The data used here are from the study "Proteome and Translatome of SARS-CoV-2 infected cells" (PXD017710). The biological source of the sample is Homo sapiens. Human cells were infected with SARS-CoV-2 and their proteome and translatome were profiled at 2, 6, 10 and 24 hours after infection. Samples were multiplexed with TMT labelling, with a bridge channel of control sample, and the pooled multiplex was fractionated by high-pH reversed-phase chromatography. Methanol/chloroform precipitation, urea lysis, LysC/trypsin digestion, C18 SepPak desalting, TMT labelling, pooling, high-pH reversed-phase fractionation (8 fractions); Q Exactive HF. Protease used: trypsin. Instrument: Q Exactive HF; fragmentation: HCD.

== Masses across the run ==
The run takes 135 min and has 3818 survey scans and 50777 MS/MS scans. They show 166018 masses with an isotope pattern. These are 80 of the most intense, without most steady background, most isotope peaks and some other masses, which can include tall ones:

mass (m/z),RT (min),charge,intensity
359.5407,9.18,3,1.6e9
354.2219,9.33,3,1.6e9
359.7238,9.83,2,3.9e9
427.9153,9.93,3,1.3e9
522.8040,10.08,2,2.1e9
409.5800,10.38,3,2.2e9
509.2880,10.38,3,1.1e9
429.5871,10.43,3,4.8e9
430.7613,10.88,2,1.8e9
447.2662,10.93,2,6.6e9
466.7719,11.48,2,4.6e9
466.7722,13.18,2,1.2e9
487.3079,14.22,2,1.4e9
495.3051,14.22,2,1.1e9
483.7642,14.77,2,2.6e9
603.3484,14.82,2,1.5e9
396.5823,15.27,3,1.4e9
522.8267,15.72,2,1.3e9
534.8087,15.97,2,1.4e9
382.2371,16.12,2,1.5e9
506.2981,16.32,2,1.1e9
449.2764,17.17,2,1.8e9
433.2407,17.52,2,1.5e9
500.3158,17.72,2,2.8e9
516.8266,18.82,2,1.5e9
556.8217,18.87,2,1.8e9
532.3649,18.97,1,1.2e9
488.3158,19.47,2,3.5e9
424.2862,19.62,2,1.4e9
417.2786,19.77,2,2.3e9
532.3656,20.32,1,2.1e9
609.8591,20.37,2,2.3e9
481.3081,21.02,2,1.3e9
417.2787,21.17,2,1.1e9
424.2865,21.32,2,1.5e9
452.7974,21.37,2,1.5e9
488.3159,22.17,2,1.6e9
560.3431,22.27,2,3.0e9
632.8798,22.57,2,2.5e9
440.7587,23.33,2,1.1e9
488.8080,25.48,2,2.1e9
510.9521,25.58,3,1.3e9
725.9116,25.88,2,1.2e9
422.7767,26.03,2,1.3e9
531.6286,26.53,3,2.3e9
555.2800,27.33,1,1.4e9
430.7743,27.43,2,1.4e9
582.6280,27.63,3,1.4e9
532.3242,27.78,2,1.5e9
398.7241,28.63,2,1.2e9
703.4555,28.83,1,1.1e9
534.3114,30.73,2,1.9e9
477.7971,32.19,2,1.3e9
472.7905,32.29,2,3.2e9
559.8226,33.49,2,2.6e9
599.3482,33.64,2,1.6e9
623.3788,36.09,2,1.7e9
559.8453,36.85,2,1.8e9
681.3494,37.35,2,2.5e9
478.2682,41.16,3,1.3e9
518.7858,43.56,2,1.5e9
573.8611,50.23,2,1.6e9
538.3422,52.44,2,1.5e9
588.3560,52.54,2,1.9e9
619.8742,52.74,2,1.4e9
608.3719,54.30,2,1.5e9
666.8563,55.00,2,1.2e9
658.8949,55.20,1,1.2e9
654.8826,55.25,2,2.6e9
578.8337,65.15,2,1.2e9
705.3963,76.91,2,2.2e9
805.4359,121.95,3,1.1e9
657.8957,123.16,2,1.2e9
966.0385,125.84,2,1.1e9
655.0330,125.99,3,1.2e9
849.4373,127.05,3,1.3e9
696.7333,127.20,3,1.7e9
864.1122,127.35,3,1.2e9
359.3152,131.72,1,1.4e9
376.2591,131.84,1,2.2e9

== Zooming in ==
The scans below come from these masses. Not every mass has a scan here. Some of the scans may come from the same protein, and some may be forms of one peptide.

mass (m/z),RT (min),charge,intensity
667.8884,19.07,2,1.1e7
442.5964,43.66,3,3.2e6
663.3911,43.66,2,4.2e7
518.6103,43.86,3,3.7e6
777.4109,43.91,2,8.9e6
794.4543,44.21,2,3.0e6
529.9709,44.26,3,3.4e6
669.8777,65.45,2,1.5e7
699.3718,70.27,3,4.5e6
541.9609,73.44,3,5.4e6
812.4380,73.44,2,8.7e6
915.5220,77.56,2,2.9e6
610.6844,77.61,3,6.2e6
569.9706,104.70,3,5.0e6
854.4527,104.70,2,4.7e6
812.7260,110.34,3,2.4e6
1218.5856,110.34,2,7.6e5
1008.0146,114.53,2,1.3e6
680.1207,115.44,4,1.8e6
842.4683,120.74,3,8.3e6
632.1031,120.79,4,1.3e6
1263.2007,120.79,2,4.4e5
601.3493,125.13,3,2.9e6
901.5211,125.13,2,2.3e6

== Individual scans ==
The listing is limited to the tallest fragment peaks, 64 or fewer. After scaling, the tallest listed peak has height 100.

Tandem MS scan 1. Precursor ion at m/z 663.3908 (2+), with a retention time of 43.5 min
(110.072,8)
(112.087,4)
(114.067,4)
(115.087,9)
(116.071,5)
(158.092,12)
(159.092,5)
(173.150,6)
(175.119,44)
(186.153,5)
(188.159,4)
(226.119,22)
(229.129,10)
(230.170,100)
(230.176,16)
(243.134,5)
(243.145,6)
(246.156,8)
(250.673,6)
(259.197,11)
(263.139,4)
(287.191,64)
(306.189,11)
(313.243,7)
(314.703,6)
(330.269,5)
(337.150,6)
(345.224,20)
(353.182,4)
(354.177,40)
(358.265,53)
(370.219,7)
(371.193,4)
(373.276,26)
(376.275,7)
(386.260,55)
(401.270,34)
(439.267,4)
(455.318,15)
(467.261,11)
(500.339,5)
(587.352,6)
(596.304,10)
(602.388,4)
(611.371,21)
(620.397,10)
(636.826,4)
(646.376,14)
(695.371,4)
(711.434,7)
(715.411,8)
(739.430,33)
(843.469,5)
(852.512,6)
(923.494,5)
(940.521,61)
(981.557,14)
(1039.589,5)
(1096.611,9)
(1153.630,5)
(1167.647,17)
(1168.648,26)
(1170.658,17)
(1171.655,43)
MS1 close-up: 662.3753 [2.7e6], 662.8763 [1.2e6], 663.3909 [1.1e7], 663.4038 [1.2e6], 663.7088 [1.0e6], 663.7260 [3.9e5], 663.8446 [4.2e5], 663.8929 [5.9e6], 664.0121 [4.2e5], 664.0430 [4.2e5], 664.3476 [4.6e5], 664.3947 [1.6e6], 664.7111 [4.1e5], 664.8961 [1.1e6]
Rank 1: [TMT6plex]-GVPQQIEVAR
Estimated probability: 99%
From: Far upstream element-binding protein 3 (FUBP3, Q96I24)
Peaks accounted for: 112.09 (immonium R-NH3), 158.09 (y1-NH3), 175.12 (y1), 226.12 (internal PQ), 229.13 (y2-NH3), 230.17 (whole tag), 243.13 (internal IE), 246.16 (y2), 259.20 (a1), 287.19 (b1), 345.22 (y3), 353.18 (internal QIE-H2O), 354.18 (internal PQQ), 358.27 (a2), 371.19 (internal QIE), 386.26 (b2), 455.32 (a3), 467.26 (internal PQQI), 587.35 (y5), 596.30 (internal PQQIE), 611.37 (b4), 695.37 (internal PQQIEV), 711.43 (a5), 715.41 (y6), 739.43 (b5), 843.47 (y7), 852.51 (b6), 923.49 (y8-NH3), 940.52 (y8), 981.56 (b7), 1039.59 (y9)

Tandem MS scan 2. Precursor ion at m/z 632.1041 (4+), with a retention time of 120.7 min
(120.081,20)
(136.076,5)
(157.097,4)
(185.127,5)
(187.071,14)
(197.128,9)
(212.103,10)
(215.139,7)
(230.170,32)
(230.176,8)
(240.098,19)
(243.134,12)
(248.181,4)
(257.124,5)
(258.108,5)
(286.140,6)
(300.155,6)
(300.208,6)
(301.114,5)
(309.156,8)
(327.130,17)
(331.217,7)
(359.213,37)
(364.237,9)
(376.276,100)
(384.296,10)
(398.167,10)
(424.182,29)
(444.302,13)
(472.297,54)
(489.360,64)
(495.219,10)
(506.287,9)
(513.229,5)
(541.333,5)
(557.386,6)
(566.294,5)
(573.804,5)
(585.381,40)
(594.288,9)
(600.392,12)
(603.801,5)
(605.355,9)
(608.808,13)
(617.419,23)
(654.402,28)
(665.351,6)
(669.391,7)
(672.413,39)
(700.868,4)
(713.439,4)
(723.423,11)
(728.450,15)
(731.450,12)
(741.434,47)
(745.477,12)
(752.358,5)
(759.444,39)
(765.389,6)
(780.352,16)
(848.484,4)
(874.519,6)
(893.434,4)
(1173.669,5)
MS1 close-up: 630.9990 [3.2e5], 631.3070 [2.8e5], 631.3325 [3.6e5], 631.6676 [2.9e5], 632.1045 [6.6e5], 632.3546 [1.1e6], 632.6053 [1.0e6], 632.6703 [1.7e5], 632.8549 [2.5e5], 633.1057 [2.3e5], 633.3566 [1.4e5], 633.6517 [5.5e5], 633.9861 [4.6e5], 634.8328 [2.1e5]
Rank 1: [TMT6plex]-EILSSPPNDAVGELEQQLK[TMT6plex]
Estimated probability: 99%
From: Protein Hook homolog 1 (HOOK1, Q9UJC3)
Peaks accounted for: 157.10 (internal VG), 187.07 (internal DA), 212.10 (internal PN), 215.14 (internal EL-CO), 230.17 (whole tag), 240.10 (internal EQ-H2O), 243.13 (internal EL), 257.12 (internal QQ), 258.11 (internal EQ), 286.14 (internal DAV), 300.16 (internal GEL), 301.11 (internal NDA), 309.16 (internal PPN), 327.13 (internal PND), 331.22 (a1), 359.21 (b1), 376.28 (y1), 398.17 (internal PNDA), 424.18 (internal PPND), 444.30 (a2), 472.30 (b2), 489.36 (y2), 495.22 (internal PPNDA), 557.39 (a3), 585.38 (b3), 594.29 (internal PPNDAV), 600.39 (y3-NH3), 617.42 (y3), 654.40 (b4-H2O), 672.41 (b4), 728.45 (y4-NH3), 731.45 (a5), 741.43 (b5-H2O), 745.48 (y4), 759.44 (b5), 874.52 (y5), 1173.67 (y8)

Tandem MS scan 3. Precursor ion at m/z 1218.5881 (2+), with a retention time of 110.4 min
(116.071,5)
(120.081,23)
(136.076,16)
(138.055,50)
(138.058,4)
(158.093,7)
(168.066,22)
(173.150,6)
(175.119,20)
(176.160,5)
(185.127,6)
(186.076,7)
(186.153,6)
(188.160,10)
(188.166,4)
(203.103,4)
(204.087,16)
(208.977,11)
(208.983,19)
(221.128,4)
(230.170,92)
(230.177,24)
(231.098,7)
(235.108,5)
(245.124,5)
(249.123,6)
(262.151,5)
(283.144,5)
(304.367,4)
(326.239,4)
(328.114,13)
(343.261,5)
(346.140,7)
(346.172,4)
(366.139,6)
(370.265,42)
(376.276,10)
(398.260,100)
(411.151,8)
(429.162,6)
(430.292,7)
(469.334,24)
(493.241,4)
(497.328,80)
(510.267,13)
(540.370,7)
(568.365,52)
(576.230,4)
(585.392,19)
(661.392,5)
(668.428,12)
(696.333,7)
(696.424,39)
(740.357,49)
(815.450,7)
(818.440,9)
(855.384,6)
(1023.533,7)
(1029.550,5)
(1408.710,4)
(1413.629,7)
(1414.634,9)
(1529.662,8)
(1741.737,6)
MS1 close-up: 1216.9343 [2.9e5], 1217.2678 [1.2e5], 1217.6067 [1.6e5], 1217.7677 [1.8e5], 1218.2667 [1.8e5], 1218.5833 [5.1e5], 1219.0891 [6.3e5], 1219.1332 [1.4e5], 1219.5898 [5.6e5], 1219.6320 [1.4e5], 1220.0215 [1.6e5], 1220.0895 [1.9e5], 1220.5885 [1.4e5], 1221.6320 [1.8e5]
Rank 1: [TMT6plex]-PAVAQPDDTFYFDTEFTSR
Estimated probability: 99%
From: Ribosomal protein S6 kinase alpha-1 (RPS6KA1, Q15418)
Peaks accounted for: 120.08 (immonium F), 136.08 (immonium Y), 158.09 (y1-NH3), 175.12 (y1), 203.10 (internal TE-CO), 221.13 (internal TF-CO), 230.17 (whole tag), 231.10 (internal TE), 245.12 (y2-NH3), 249.12 (internal TF), 262.15 (y2), 328.11 (internal PDD), 346.17 (y3-NH3), 370.27 (a2), 398.26 (b2), 429.16 (internal PDDT), 469.33 (a3), 493.24 (y4-NH3), 497.33 (b3), 510.27 (y4), 540.37 (a4), 568.37 (b4), 576.23 (internal PDDTF), 668.43 (a5), 696.42 (b5), 740.36 (y6), 855.38 (y7), 1023.53 (b8), 1413.63 (y11), 1414.63 (y11 M+1)

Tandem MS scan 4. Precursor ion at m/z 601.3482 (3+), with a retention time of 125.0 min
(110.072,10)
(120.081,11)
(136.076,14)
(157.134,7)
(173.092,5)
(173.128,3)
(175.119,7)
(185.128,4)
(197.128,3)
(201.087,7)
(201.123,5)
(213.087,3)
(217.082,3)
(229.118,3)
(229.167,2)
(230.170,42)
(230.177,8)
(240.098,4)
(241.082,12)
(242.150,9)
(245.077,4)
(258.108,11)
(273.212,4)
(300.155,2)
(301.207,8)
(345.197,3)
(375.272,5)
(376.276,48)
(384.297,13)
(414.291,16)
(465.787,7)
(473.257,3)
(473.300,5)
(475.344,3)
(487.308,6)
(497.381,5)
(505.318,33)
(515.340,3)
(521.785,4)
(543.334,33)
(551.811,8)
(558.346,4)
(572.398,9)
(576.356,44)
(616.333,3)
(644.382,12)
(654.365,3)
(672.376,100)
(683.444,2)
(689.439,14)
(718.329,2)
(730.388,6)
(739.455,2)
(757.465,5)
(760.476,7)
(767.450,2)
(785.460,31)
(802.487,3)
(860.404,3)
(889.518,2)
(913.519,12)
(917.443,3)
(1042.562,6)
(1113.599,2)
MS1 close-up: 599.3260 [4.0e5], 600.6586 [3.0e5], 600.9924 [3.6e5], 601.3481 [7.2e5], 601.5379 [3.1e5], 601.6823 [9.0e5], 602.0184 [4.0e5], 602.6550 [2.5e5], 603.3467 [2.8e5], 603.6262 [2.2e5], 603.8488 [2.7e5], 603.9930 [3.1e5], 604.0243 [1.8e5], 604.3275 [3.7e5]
Rank 1: [TMT6plex]-ALEELQEALAEK[TMT6plex]
Estimated probability: 99%
From: Protein Hook homolog 1 (HOOK1, Q9UJC3)
Peaks accounted for: 157.13 (internal AL-CO), 173.09 (internal EA-CO), 185.13 (internal AL), 201.09 (internal EA), 230.17 (whole tag), 240.10 (internal QE-H2O), 242.15 (internal LQ), 258.11 (internal QE), 273.21 (a1), 301.21 (b1), 376.28 (y1), 414.29 (b2), 487.31 (y2-H2O), 505.32 (y2), 515.34 (a3), 543.33 (b3), 558.35 (y3-H2O), 576.36 (y3), 644.38 (a4), 654.37 (b4-H2O), 672.38 (b4), 689.44 (y4), 757.47 (a5), 760.48 (y5), 767.45 (b5-H2O), 785.46 (b5), 889.52 (y6), 913.52 (b6), 1042.56 (b7), 1113.60 (b8)

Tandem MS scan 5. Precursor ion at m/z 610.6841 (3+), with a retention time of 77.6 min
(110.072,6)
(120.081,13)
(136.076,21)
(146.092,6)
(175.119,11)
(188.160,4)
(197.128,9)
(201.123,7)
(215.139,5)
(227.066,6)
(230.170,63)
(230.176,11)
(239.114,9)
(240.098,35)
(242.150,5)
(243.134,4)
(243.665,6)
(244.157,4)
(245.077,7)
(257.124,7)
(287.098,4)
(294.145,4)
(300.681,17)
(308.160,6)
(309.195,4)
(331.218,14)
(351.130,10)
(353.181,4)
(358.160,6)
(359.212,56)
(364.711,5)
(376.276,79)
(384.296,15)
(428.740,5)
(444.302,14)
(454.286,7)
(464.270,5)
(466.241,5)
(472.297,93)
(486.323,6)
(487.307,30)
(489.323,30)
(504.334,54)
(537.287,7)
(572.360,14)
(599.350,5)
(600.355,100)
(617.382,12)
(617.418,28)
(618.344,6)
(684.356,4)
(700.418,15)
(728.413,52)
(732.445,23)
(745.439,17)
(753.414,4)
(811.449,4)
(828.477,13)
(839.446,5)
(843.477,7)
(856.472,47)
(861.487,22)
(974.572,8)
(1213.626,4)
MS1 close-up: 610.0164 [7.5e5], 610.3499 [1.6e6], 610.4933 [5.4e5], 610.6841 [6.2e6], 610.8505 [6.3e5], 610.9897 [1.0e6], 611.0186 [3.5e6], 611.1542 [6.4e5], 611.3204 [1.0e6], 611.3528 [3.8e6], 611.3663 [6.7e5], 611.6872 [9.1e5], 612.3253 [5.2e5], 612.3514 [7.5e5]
Rank 1: [TMT6plex]-ELQQQIEDLQK[TMT6plex]
Estimated probability: 99%
From: Protein Hook homolog 1 (HOOK1, Q9UJC3)
Peaks accounted for: 215.14 (internal IE-CO), 227.07 (internal ED-H2O), 230.17 (whole tag), 242.15 (internal LQ), 243.13 (internal IE), 244.16 (y2-NH3²⁺), 245.08 (internal ED), 257.12 (internal QQ), 331.22 (a1), 358.16 (internal IED), 359.21 (b1), 376.28 (y1), 444.30 (a2), 454.29 (b2-H2O), 472.30 (b2), 486.32 (y2-H2O), 487.31 (y2-NH3), 504.33 (y2), 572.36 (a3), 600.36 (b3), 617.42 (y3), 700.42 (a4), 728.41 (b4), 732.45 (y4), 828.48 (a5), 839.45 (b5-NH3), 843.48 (y5-H2O), 856.47 (b5), 861.49 (y5), 974.57 (y6), 1213.63 (b8)

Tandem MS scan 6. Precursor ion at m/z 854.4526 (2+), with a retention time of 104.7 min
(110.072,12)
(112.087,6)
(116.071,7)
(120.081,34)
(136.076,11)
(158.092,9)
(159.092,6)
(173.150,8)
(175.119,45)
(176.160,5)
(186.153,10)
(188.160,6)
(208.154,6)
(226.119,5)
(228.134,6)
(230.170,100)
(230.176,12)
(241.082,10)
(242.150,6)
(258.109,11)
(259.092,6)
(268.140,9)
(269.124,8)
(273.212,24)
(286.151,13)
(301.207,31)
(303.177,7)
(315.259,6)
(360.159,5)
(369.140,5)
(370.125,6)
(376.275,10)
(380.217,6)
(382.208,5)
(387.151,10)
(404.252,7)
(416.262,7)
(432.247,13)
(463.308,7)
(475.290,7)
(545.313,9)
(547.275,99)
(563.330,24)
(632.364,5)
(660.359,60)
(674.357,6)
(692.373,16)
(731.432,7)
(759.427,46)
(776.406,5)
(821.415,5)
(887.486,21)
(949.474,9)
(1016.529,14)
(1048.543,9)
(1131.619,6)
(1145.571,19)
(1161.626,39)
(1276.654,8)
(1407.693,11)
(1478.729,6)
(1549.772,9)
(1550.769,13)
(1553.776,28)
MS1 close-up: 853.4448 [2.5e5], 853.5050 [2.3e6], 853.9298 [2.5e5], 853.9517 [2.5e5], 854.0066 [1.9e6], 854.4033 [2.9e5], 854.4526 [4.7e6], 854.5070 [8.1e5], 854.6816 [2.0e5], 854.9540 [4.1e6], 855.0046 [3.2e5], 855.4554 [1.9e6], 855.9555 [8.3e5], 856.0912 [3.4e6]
Rank 1: [TMT6plex]-AMDLVQEEFLQR
Estimated probability: 99%
From: MYG1 exonuclease (MYG1, Q9HB07)
Peaks accounted for: 112.09 (immonium R-NH3), 120.08 (immonium F), 158.09 (y1-NH3), 175.12 (y1), 228.13 (internal VQ), 230.17 (whole tag), 241.08 (internal EE-H2O), 242.15 (internal LQ), 258.11 (internal QE), 259.09 (internal EE), 273.21 (a1), 286.15 (y2-NH3), 301.21 (b1), 303.18 (y2), 360.16 (internal MDL), 369.14 (internal QEE-H2O), 387.15 (internal QEE), 404.25 (a2), 416.26 (y3), 432.25 (b2), 547.28 (b3), 563.33 (y4), 632.36 (a4), 660.36 (b4), 674.36 (y5-H2O), 692.37 (y5), 731.43 (a5), 759.43 (b5), 821.42 (y6), 887.49 (b6), 949.47 (y7), 1016.53 (b7), 1048.54 (y8), 1145.57 (b8), 1161.63 (y9), 1276.65 (y10), 1407.69 (y11)

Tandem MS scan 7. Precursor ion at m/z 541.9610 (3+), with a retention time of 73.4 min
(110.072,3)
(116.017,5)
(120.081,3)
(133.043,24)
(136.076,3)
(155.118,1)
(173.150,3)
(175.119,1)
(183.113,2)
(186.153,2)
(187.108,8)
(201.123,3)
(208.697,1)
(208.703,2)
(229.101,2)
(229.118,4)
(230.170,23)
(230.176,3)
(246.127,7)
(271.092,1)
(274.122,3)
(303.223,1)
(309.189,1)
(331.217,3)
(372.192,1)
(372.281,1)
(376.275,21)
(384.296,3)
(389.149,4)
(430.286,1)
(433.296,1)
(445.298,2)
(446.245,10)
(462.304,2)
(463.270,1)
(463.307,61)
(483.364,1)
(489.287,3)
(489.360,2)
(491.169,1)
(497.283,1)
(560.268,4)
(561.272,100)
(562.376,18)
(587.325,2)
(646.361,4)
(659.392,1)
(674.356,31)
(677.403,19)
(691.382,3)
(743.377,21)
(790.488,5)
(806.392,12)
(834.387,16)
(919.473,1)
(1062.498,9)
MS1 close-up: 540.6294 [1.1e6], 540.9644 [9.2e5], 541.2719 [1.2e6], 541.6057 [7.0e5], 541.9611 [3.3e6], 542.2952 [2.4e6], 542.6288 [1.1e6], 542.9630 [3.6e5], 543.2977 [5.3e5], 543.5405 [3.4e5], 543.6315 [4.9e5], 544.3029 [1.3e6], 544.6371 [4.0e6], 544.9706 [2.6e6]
Rank 1: [TMT6plex]-TDDLC[Carbamidomethyl]LDVSK[TMT6plex]
Estimated probability: 99%
From: Polypeptide N-acetylgalactosaminyltransferase 1 (GALNT1, Q10472)
Peaks accounted for: 133.04 (immonium C(cam)), 187.11 (internal VS), 201.12 (internal DL-CO), 229.12 (internal DL), 230.17 (whole tag), 246.13 (internal LC[Carbamidomethyl]-CO), 274.12 (internal LC[Carbamidomethyl]), 303.22 (a1), 331.22 (b1), 376.28 (y1), 389.15 (internal DLC[Carbamidomethyl]), 445.30 (y2-H2O), 446.25 (b2), 463.31 (y2), 561.27 (b3), 562.38 (y3), 646.36 (a4), 659.39 (y4-H2O), 674.36 (b4), 677.40 (y4), 790.49 (y5), 806.39 (a5), 834.39 (b5), 1062.50 (b7)

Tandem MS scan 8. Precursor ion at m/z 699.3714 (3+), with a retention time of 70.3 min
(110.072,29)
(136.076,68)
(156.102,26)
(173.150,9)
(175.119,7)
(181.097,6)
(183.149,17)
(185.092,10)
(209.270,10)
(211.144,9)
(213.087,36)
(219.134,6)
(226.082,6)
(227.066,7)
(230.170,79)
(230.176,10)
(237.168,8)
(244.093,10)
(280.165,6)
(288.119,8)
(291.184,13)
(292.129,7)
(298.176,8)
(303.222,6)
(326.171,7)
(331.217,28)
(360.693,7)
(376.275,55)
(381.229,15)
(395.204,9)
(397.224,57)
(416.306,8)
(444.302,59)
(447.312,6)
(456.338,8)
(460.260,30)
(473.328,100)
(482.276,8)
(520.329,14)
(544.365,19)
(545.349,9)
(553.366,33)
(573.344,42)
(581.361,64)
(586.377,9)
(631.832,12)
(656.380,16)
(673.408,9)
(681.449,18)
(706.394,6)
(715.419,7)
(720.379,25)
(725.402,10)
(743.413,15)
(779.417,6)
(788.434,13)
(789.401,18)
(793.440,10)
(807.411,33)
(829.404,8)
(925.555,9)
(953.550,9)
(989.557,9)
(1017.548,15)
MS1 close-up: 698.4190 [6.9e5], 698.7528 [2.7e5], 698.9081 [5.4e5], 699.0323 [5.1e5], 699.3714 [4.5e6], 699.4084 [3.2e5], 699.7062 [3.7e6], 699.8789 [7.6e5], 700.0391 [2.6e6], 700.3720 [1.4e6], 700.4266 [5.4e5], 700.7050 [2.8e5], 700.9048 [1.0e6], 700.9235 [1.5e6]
Rank 1: [TMT6plex]-TEIM[Oxidation]SPLYQDEAPK[TMT6plex]
Estimated probability: 99%
From: pre-rRNA 2'-O-ribose RNA methyltransferase FTSJ3 (FTSJ3, Q8IY81)
Peaks accounted for: 136.08 (immonium Y), 183.15 (internal PL-CO), 185.09 (internal SP), 211.14 (internal PL), 230.17 (whole tag), 237.17 (y2²⁺), 244.09 (internal QD), 280.17 (internal SPL-H2O), 292.13 (internal YQ), 298.18 (internal SPL), 303.22 (a1), 331.22 (b1), 376.28 (y1), 460.26 (b2), 473.33 (y2), 544.37 (y3), 545.35 (a3), 573.34 (b3), 656.38 (y4-NH3), 673.41 (y4), 720.38 (b4), 743.41 (b5-CH4SO), 779.42 (a5), 788.43 (y5), 789.40 (b5-H2O), 807.41 (b5), 953.55 (b7-CH4SO), 989.56 (a7), 1017.55 (b7)

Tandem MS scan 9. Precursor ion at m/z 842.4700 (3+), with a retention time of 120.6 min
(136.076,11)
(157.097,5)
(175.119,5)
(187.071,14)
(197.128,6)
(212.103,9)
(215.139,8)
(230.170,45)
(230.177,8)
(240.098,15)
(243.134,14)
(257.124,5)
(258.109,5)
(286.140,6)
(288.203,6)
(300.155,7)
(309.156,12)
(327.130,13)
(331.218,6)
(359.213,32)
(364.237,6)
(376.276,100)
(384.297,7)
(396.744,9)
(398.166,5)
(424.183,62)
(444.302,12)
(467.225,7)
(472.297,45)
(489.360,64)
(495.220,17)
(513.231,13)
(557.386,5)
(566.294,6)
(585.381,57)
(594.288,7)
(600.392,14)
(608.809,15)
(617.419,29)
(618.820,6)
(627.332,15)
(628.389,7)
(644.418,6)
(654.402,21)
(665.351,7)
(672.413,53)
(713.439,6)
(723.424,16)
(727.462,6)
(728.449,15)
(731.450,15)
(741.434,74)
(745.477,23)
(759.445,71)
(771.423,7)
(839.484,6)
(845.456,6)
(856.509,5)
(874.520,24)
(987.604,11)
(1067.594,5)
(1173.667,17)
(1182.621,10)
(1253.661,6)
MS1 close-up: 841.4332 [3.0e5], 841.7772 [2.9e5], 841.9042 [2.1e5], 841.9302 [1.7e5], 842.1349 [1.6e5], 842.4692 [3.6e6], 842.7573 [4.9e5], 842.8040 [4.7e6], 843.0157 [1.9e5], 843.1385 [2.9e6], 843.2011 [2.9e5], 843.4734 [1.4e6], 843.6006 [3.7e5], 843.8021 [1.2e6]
The same neutral mass as scan 2, at another charge and at about the same time. The peaks in common include scan 2's b4, b5, y1, y2, y3, y4, y5 and y8.
Rank 1: [TMT6plex]-EILSSPPNDAVGELEQQLK[TMT6plex]
Estimated probability: 99%
From: Protein Hook homolog 1 (HOOK1, Q9UJC3)
Peaks accounted for: 157.10 (internal VG), 187.07 (internal DA), 212.10 (internal PN), 215.14 (internal EL-CO), 230.17 (whole tag), 240.10 (internal EQ-H2O), 243.13 (internal EL), 257.12 (internal QQ), 258.11 (internal EQ), 286.14 (internal DAV), 300.16 (internal GEL), 309.16 (internal PPN), 327.13 (internal PND), 331.22 (a1), 359.21 (b1), 376.28 (y1), 398.17 (internal PNDA), 424.18 (internal PPND), 444.30 (a2), 472.30 (b2), 489.36 (y2), 495.22 (internal PPNDA), 557.39 (a3), 585.38 (b3), 594.29 (internal PPNDAV), 600.39 (y3-NH3), 617.42 (y3), 644.42 (a4), 654.40 (b4-H2O), 672.41 (b4), 727.46 (y4-H2O), 728.45 (y4-NH3), 731.45 (a5), 741.43 (b5-H2O), 745.48 (y4), 759.45 (b5), 874.52 (y5), 987.60 (y6), 1067.59 (b8), 1173.67 (y8), 1182.62 (b9), 1253.66 (b10)

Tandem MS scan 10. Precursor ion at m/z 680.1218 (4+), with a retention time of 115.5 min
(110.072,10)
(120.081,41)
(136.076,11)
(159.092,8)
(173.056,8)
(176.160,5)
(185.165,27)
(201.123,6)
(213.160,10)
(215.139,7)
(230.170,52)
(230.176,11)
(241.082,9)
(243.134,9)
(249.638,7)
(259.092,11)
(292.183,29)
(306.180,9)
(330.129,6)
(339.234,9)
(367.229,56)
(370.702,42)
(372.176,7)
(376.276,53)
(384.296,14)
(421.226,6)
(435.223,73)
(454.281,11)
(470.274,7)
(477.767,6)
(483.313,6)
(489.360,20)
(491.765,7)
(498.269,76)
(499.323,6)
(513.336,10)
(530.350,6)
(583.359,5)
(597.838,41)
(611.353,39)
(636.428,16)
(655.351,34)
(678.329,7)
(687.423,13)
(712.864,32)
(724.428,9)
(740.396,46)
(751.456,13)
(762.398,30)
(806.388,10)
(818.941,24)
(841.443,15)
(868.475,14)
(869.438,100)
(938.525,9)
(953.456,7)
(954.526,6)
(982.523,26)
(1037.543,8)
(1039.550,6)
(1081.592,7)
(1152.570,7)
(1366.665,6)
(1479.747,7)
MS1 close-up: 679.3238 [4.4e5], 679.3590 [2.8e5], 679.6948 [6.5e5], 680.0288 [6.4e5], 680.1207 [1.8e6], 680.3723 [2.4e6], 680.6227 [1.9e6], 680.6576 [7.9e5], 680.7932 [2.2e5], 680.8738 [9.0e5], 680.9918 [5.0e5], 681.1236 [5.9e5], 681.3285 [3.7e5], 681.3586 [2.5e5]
Rank 1: [TMT6plex]-HMIEEIVLVDDASERDFLK[TMT6plex]
Estimated probability: 99%
From: Polypeptide N-acetylgalactosaminyltransferase 1 (GALNT1, Q10472)
Peaks accounted for: 110.07 (immonium H), 120.08 (immonium F), 185.17 (internal IV-CO), 213.16 (internal IV), 215.14 (internal IE-CO), 230.17 (whole tag), 241.08 (internal EE-H2O), 243.13 (internal IE), 249.64 (b2²⁺), 259.09 (internal EE), 306.18 (b3²⁺), 330.13 (internal VDD), 339.23 (a1), 367.23 (b1), 370.70 (b4²⁺), 372.18 (internal IEE), 376.28 (y1), 435.22 (b5²⁺), 454.28 (y5²⁺), 470.27 (a2), 489.36 (y2), 491.77 (b6²⁺), 498.27 (b2), 583.36 (a3), 597.84 (b8²⁺), 611.35 (b3), 636.43 (y3), 655.35 (y9²⁺), 712.86 (y10²⁺), 740.40 (b4), 751.46 (y4), 762.40 (b11²⁺), 818.94 (y12²⁺), 841.44 (b13²⁺), 868.48 (y13²⁺), 869.44 (b5), 954.53 (a6), 982.52 (b6), 1081.59 (b7)

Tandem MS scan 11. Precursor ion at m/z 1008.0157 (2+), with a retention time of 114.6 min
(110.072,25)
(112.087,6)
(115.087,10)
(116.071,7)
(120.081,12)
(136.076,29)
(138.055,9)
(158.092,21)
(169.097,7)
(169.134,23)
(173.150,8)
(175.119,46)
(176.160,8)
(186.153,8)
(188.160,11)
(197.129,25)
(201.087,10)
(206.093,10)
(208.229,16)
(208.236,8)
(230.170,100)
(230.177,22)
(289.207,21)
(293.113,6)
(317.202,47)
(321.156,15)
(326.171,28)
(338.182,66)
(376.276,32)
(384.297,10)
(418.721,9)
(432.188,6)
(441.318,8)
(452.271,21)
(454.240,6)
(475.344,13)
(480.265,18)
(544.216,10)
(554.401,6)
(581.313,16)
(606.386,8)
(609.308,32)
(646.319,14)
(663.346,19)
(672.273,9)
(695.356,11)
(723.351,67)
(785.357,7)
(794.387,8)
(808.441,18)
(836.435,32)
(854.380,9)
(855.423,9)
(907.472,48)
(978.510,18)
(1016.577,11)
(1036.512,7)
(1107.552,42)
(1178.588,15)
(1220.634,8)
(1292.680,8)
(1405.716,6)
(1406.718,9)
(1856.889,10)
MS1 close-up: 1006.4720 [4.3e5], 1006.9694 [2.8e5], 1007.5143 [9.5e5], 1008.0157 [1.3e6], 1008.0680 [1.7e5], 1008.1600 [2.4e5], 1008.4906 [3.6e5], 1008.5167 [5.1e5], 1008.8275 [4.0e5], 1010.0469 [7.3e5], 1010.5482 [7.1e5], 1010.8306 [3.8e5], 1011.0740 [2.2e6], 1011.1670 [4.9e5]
Rank 1: [TMT6plex]-SYENLAAEIMPVEYR with an M+1 precursor
Estimated probability: 99%
From: Protein Hook homolog 1 (HOOK1, Q9UJC3)
Peaks accounted for: 112.09 (immonium R-NH3), 136.08 (immonium Y), 158.09 (y1-NH3), 169.13 (internal PV-CO), 175.12 (y1), 197.13 (internal PV), 201.09 (internal AE), 230.17 (whole tag), 289.21 (a1), 293.11 (internal YE), 317.20 (b1), 321.16 (y2-NH3), 326.17 (internal PVE), 338.18 (y2), 452.27 (a2), 454.24 (y7²⁺), 480.27 (b2), 581.31 (a3), 609.31 (b3), 646.32 (y5-NH3), 663.35 (y5), 695.36 (a4), 723.35 (b4), 794.39 (y6), 808.44 (a5), 836.44 (b5), 907.47 (b6), 978.51 (b7), 1036.51 (y8), 1107.55 (b8), 1178.59 (y10), 1220.63 (b9), 1405.72 (y12), 1406.72 (y12 M+1)

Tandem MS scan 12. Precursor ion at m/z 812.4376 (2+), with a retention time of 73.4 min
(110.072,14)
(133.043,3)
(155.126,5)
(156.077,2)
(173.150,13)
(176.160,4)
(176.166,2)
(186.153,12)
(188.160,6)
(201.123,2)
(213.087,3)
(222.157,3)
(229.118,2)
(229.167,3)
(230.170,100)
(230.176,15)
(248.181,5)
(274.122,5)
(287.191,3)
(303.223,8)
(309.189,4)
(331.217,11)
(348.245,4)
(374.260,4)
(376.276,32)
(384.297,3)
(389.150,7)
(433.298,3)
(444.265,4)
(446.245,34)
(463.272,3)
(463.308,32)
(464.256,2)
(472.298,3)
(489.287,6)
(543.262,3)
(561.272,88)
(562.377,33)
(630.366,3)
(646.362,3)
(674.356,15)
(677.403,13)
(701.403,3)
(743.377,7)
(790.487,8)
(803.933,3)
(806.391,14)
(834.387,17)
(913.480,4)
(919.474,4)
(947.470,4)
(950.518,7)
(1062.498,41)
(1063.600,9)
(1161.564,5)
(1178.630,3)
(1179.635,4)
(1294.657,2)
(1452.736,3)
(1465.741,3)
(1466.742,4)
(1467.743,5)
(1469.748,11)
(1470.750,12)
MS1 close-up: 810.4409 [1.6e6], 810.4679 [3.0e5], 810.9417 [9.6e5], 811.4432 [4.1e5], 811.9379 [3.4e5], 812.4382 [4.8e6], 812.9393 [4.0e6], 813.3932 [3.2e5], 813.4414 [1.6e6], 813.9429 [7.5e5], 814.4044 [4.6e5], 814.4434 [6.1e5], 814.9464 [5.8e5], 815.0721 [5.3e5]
The same neutral mass as scan 7, in a different charge state and at about the same time. Shared peaks include that scan's b4, b5, b7, y1, y2, y3, y4 and y5.
Rank 1: [TMT6plex]-TDDLC[Carbamidomethyl]LDVSK[TMT6plex]
Estimated probability: 99%
From: Polypeptide N-acetylgalactosaminyltransferase 1 (GALNT1, Q10472)
Peaks accounted for: 133.04 (immonium C(cam)), 201.12 (internal DL-CO), 229.12 (internal DL), 230.17 (whole tag), 274.12 (internal LC[Carbamidomethyl]), 303.22 (a1), 331.22 (b1), 376.28 (y1), 389.15 (internal DLC[Carbamidomethyl]), 446.25 (b2), 463.31 (y2), 543.26 (b3-H2O), 561.27 (b3), 562.38 (y3), 646.36 (a4), 674.36 (b4), 677.40 (y4), 790.49 (y5), 806.39 (a5), 834.39 (b5), 919.47 (a6), 947.47 (b6), 950.52 (y6), 1062.50 (b7), 1063.60 (y7), 1161.56 (b8), 1178.63 (y8), 1179.64 (y8 M+1)

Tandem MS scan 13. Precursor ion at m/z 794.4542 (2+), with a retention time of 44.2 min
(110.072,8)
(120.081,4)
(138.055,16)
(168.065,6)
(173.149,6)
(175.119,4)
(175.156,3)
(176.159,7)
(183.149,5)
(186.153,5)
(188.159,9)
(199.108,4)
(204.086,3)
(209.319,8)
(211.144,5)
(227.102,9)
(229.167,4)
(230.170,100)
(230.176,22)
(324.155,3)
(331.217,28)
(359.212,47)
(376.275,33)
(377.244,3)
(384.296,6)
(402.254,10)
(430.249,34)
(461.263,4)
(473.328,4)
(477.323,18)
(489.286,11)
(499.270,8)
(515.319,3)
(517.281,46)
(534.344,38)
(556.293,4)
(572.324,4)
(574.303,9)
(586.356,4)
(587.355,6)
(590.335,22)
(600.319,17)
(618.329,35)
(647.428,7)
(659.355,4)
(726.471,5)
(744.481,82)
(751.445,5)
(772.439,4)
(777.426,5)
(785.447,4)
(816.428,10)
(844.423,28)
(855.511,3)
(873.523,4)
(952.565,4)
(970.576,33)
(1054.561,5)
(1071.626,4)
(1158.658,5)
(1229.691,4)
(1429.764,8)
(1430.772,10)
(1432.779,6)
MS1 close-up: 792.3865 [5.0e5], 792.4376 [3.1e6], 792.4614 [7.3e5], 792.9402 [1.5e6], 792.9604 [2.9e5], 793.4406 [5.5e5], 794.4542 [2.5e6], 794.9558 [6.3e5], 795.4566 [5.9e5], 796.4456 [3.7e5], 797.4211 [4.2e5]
Rank 1: [TMT6plex]-EASTPEPLGTK[TMT6plex]
Estimated probability: 99%
From: Beta/gamma crystallin domain-containing protein 2 (CRYBG2, Q8N1P7)
Peaks accounted for: 183.15 (internal PL-CO), 199.11 (internal TP), 211.14 (internal PL), 227.10 (internal PE), 230.17 (whole tag), 324.16 (internal PEP), 331.22 (a1), 359.21 (b1), 376.28 (y1), 402.25 (a2), 430.25 (b2), 477.32 (y2), 489.29 (a3), 499.27 (b3-H2O), 517.28 (b3), 534.34 (y3), 590.34 (a4), 600.32 (b4-H2O), 618.33 (b4), 647.43 (y4), 726.47 (y5-H2O), 744.48 (y5), 785.45 (p-H2O²⁺), 816.43 (a6), 844.42 (b6), 855.51 (y6-H2O), 873.52 (y6), 952.57 (y7-H2O), 970.58 (y7), 1054.56 (b8), 1071.63 (y8), 1158.66 (y9), 1229.69 (y10)

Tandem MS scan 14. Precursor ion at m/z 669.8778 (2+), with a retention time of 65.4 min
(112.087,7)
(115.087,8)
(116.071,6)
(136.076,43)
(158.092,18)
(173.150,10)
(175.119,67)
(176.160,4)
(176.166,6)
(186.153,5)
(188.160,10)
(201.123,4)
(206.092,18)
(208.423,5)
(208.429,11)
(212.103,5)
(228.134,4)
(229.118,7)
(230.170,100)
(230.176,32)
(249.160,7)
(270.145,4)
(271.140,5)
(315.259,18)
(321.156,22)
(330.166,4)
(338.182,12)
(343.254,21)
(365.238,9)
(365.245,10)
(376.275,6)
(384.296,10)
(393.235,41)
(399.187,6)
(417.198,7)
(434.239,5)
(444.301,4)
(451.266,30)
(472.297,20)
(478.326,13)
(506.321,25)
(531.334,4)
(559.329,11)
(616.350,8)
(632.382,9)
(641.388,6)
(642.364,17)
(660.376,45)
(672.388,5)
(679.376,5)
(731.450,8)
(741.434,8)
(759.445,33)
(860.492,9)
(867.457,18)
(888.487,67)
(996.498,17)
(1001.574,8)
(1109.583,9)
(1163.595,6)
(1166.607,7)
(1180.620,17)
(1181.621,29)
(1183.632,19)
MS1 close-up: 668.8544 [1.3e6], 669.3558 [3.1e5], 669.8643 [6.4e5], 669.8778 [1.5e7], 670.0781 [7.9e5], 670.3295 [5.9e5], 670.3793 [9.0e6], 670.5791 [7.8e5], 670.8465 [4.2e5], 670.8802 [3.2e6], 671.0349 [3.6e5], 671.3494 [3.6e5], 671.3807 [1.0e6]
Rank 1: [TMT6plex]-LESTVEIYR
Estimated probability: 99%
From: Protein Hook homolog 1 (HOOK1, Q9UJC3)
Peaks accounted for: 112.09 (immonium R-NH3), 136.08 (immonium Y), 158.09 (y1-NH3), 175.12 (y1), 201.12 (internal TV), 229.12 (internal VE), 230.17 (whole tag), 315.26 (a1), 321.16 (y2-NH3), 330.17 (internal TVE), 338.18 (y2), 343.25 (b1), 417.20 (internal ESTV), 444.30 (a2), 451.27 (y3), 472.30 (b2), 531.33 (a3), 559.33 (b3), 632.38 (a4), 642.36 (b4-H2O), 660.38 (b4), 679.38 (y5), 731.45 (a5), 741.43 (b5-H2O), 759.45 (b5), 860.49 (a6), 867.46 (y7), 888.49 (b6), 996.50 (y8), 1001.57 (b7)

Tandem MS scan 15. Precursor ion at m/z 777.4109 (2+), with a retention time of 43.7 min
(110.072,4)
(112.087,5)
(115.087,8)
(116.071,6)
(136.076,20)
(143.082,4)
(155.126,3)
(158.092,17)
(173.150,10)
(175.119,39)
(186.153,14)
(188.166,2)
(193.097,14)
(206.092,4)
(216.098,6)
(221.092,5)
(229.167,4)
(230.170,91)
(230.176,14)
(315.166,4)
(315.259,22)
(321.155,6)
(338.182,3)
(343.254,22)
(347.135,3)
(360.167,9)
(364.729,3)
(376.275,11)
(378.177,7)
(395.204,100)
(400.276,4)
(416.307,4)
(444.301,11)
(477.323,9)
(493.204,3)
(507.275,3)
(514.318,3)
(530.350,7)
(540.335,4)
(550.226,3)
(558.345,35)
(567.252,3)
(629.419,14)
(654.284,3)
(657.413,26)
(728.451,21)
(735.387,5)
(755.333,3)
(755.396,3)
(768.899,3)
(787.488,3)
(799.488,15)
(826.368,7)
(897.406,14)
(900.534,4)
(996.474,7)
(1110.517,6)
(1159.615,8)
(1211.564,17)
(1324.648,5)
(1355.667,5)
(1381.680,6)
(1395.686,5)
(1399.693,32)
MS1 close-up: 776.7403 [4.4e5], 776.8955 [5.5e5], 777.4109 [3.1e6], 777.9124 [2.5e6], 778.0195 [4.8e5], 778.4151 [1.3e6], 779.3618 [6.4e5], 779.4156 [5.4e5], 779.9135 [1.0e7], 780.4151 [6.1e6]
Rank 1: [TMT6plex]-LTNVAATSGDGYR
Estimated probability: 99%
From: Prolyl 3-hydroxylase 1 (P3H1, Q32P28)
Peaks accounted for: 112.09 (immonium R-NH3), 115.09 (internal AA-CO), 136.08 (immonium Y), 143.08 (internal AA), 158.09 (y1-NH3), 175.12 (y1), 193.10 (internal GY-CO), 216.10 (internal TN), 221.09 (internal GY), 230.17 (whole tag), 315.17 (internal TNV), 315.26 (a1), 321.16 (y2-NH3), 338.18 (y2), 343.25 (b1), 378.18 (y3-NH3), 395.20 (y3), 416.31 (a2), 444.30 (b2), 493.20 (y4-NH3), 530.35 (a3), 540.34 (b3-H2O), 550.23 (y5-NH3), 558.35 (b3), 567.25 (y5), 629.42 (a4), 654.28 (y6), 657.41 (b4), 728.45 (b5), 755.33 (y7), 768.90 (p-NH3²⁺), 799.49 (b6), 826.37 (y8), 897.41 (y9), 900.53 (b7), 996.47 (y10), 1110.52 (y11), 1159.62 (b10), 1211.56 (y12)

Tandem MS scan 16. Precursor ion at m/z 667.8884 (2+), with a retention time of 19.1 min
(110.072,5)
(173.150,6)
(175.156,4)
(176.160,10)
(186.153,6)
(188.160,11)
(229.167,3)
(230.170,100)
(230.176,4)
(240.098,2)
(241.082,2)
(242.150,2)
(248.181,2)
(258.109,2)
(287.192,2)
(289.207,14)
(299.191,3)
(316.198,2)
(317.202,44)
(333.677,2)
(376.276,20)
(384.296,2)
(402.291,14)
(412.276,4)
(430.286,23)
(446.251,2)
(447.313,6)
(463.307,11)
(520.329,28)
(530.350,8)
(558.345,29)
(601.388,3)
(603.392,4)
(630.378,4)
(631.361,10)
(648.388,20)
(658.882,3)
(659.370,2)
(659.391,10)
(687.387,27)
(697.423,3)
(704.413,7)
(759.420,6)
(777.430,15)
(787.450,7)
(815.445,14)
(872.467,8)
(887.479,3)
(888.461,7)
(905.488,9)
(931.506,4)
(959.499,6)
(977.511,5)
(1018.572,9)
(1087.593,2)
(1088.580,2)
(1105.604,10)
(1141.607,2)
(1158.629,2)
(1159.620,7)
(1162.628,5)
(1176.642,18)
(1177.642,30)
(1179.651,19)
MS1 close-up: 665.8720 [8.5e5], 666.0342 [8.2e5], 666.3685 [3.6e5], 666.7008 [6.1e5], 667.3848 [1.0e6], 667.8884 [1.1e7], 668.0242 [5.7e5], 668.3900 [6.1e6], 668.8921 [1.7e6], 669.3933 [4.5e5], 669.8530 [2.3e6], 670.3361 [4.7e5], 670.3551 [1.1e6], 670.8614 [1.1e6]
Rank 1: [TMT6plex]-SLQEQGSK[TMT6plex]
Estimated probability: 99%
From: Protein Hook homolog 1 (HOOK1, Q9UJC3)
Peaks accounted for: 230.17 (whole tag), 240.10 (internal QE-H2O), 242.15 (internal LQ), 258.11 (internal QE), 289.21 (a1), 317.20 (b1), 376.28 (y1), 402.29 (a2), 412.28 (b2-H2O), 430.29 (b2), 463.31 (y2), 520.33 (y3), 530.35 (a3), 558.35 (b3), 630.38 (y4-H2O), 631.36 (y4-NH3), 648.39 (y4), 658.88 (p-H2O²⁺), 659.37 (p-NH3²⁺), 659.39 (a4), 687.39 (b4), 759.42 (y5-H2O), 777.43 (y5), 787.45 (a5), 815.45 (b5), 872.47 (b6), 887.48 (y6-H2O), 888.46 (y6-NH3), 905.49 (y6), 931.51 (a7), 959.50 (b7), 1018.57 (y7)

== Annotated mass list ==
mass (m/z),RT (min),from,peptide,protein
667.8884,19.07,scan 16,[TMT6plex]-SLQEQGSK[TMT6plex],HOOK1
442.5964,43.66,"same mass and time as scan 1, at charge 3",[TMT6plex]-GVPQQIEVAR,FUBP3
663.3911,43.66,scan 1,[TMT6plex]-GVPQQIEVAR,FUBP3
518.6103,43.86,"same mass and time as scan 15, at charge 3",[TMT6plex]-LTNVAATSGDGYR,P3H1
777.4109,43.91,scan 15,[TMT6plex]-LTNVAATSGDGYR,P3H1
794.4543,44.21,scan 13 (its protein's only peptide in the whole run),[TMT6plex]-EASTPEPLGTK[TMT6plex],CRYBG2 (rests on one peptide)
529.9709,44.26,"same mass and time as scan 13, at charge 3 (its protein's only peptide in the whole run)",[TMT6plex]-EASTPEPLGTK[TMT6plex],CRYBG2 (rests on one peptide)
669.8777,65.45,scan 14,[TMT6plex]-LESTVEIYR,HOOK1
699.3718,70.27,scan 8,[TMT6plex]-TEIM[Oxidation]SPLYQDEAPK[TMT6plex],FTSJ3
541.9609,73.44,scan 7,[TMT6plex]-TDDLC[Carbamidomethyl]LDVSK[TMT6plex],GALNT1
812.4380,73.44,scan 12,[TMT6plex]-TDDLC[Carbamidomethyl]LDVSK[TMT6plex],GALNT1
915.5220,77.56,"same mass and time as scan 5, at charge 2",[TMT6plex]-ELQQQIEDLQK[TMT6plex],HOOK1
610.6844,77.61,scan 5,[TMT6plex]-ELQQQIEDLQK[TMT6plex],HOOK1
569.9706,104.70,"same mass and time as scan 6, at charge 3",[TMT6plex]-AMDLVQEEFLQR,MYG1
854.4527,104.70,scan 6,[TMT6plex]-AMDLVQEEFLQR,MYG1
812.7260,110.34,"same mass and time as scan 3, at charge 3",[TMT6plex]-PAVAQPDDTFYFDTEFTSR,RPS6KA1
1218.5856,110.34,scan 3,[TMT6plex]-PAVAQPDDTFYFDTEFTSR,RPS6KA1
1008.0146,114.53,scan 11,[TMT6plex]-SYENLAAEIMPVEYR with an M+1 precursor,HOOK1
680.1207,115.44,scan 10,[TMT6plex]-HMIEEIVLVDDASERDFLK[TMT6plex],GALNT1
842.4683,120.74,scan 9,[TMT6plex]-EILSSPPNDAVGELEQQLK[TMT6plex],HOOK1
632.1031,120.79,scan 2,[TMT6plex]-EILSSPPNDAVGELEQQLK[TMT6plex],HOOK1
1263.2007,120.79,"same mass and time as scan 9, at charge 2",[TMT6plex]-EILSSPPNDAVGELEQQLK[TMT6plex],HOOK1
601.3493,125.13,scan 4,[TMT6plex]-ALEELQEALAEK[TMT6plex],HOOK1
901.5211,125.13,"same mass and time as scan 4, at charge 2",[TMT6plex]-ALEELQEALAEK[TMT6plex],HOOK1

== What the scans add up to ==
- Scans 2, 4, 5, 9, 11, 14 and 16: 6 peptides of Protein Hook homolog 1 (HOOK1, Q9UJC3). These scans cover residues 163-181, 183-194, 319-327, 450-464 and 519-537 of its 728 residues.
- Scans 7, 10 and 12: 2 peptides of Polypeptide N-acetylgalactosaminyltransferase 1 (GALNT1, Q10472). These scans cover residues 146-164 and 478-487 of its 559 residues.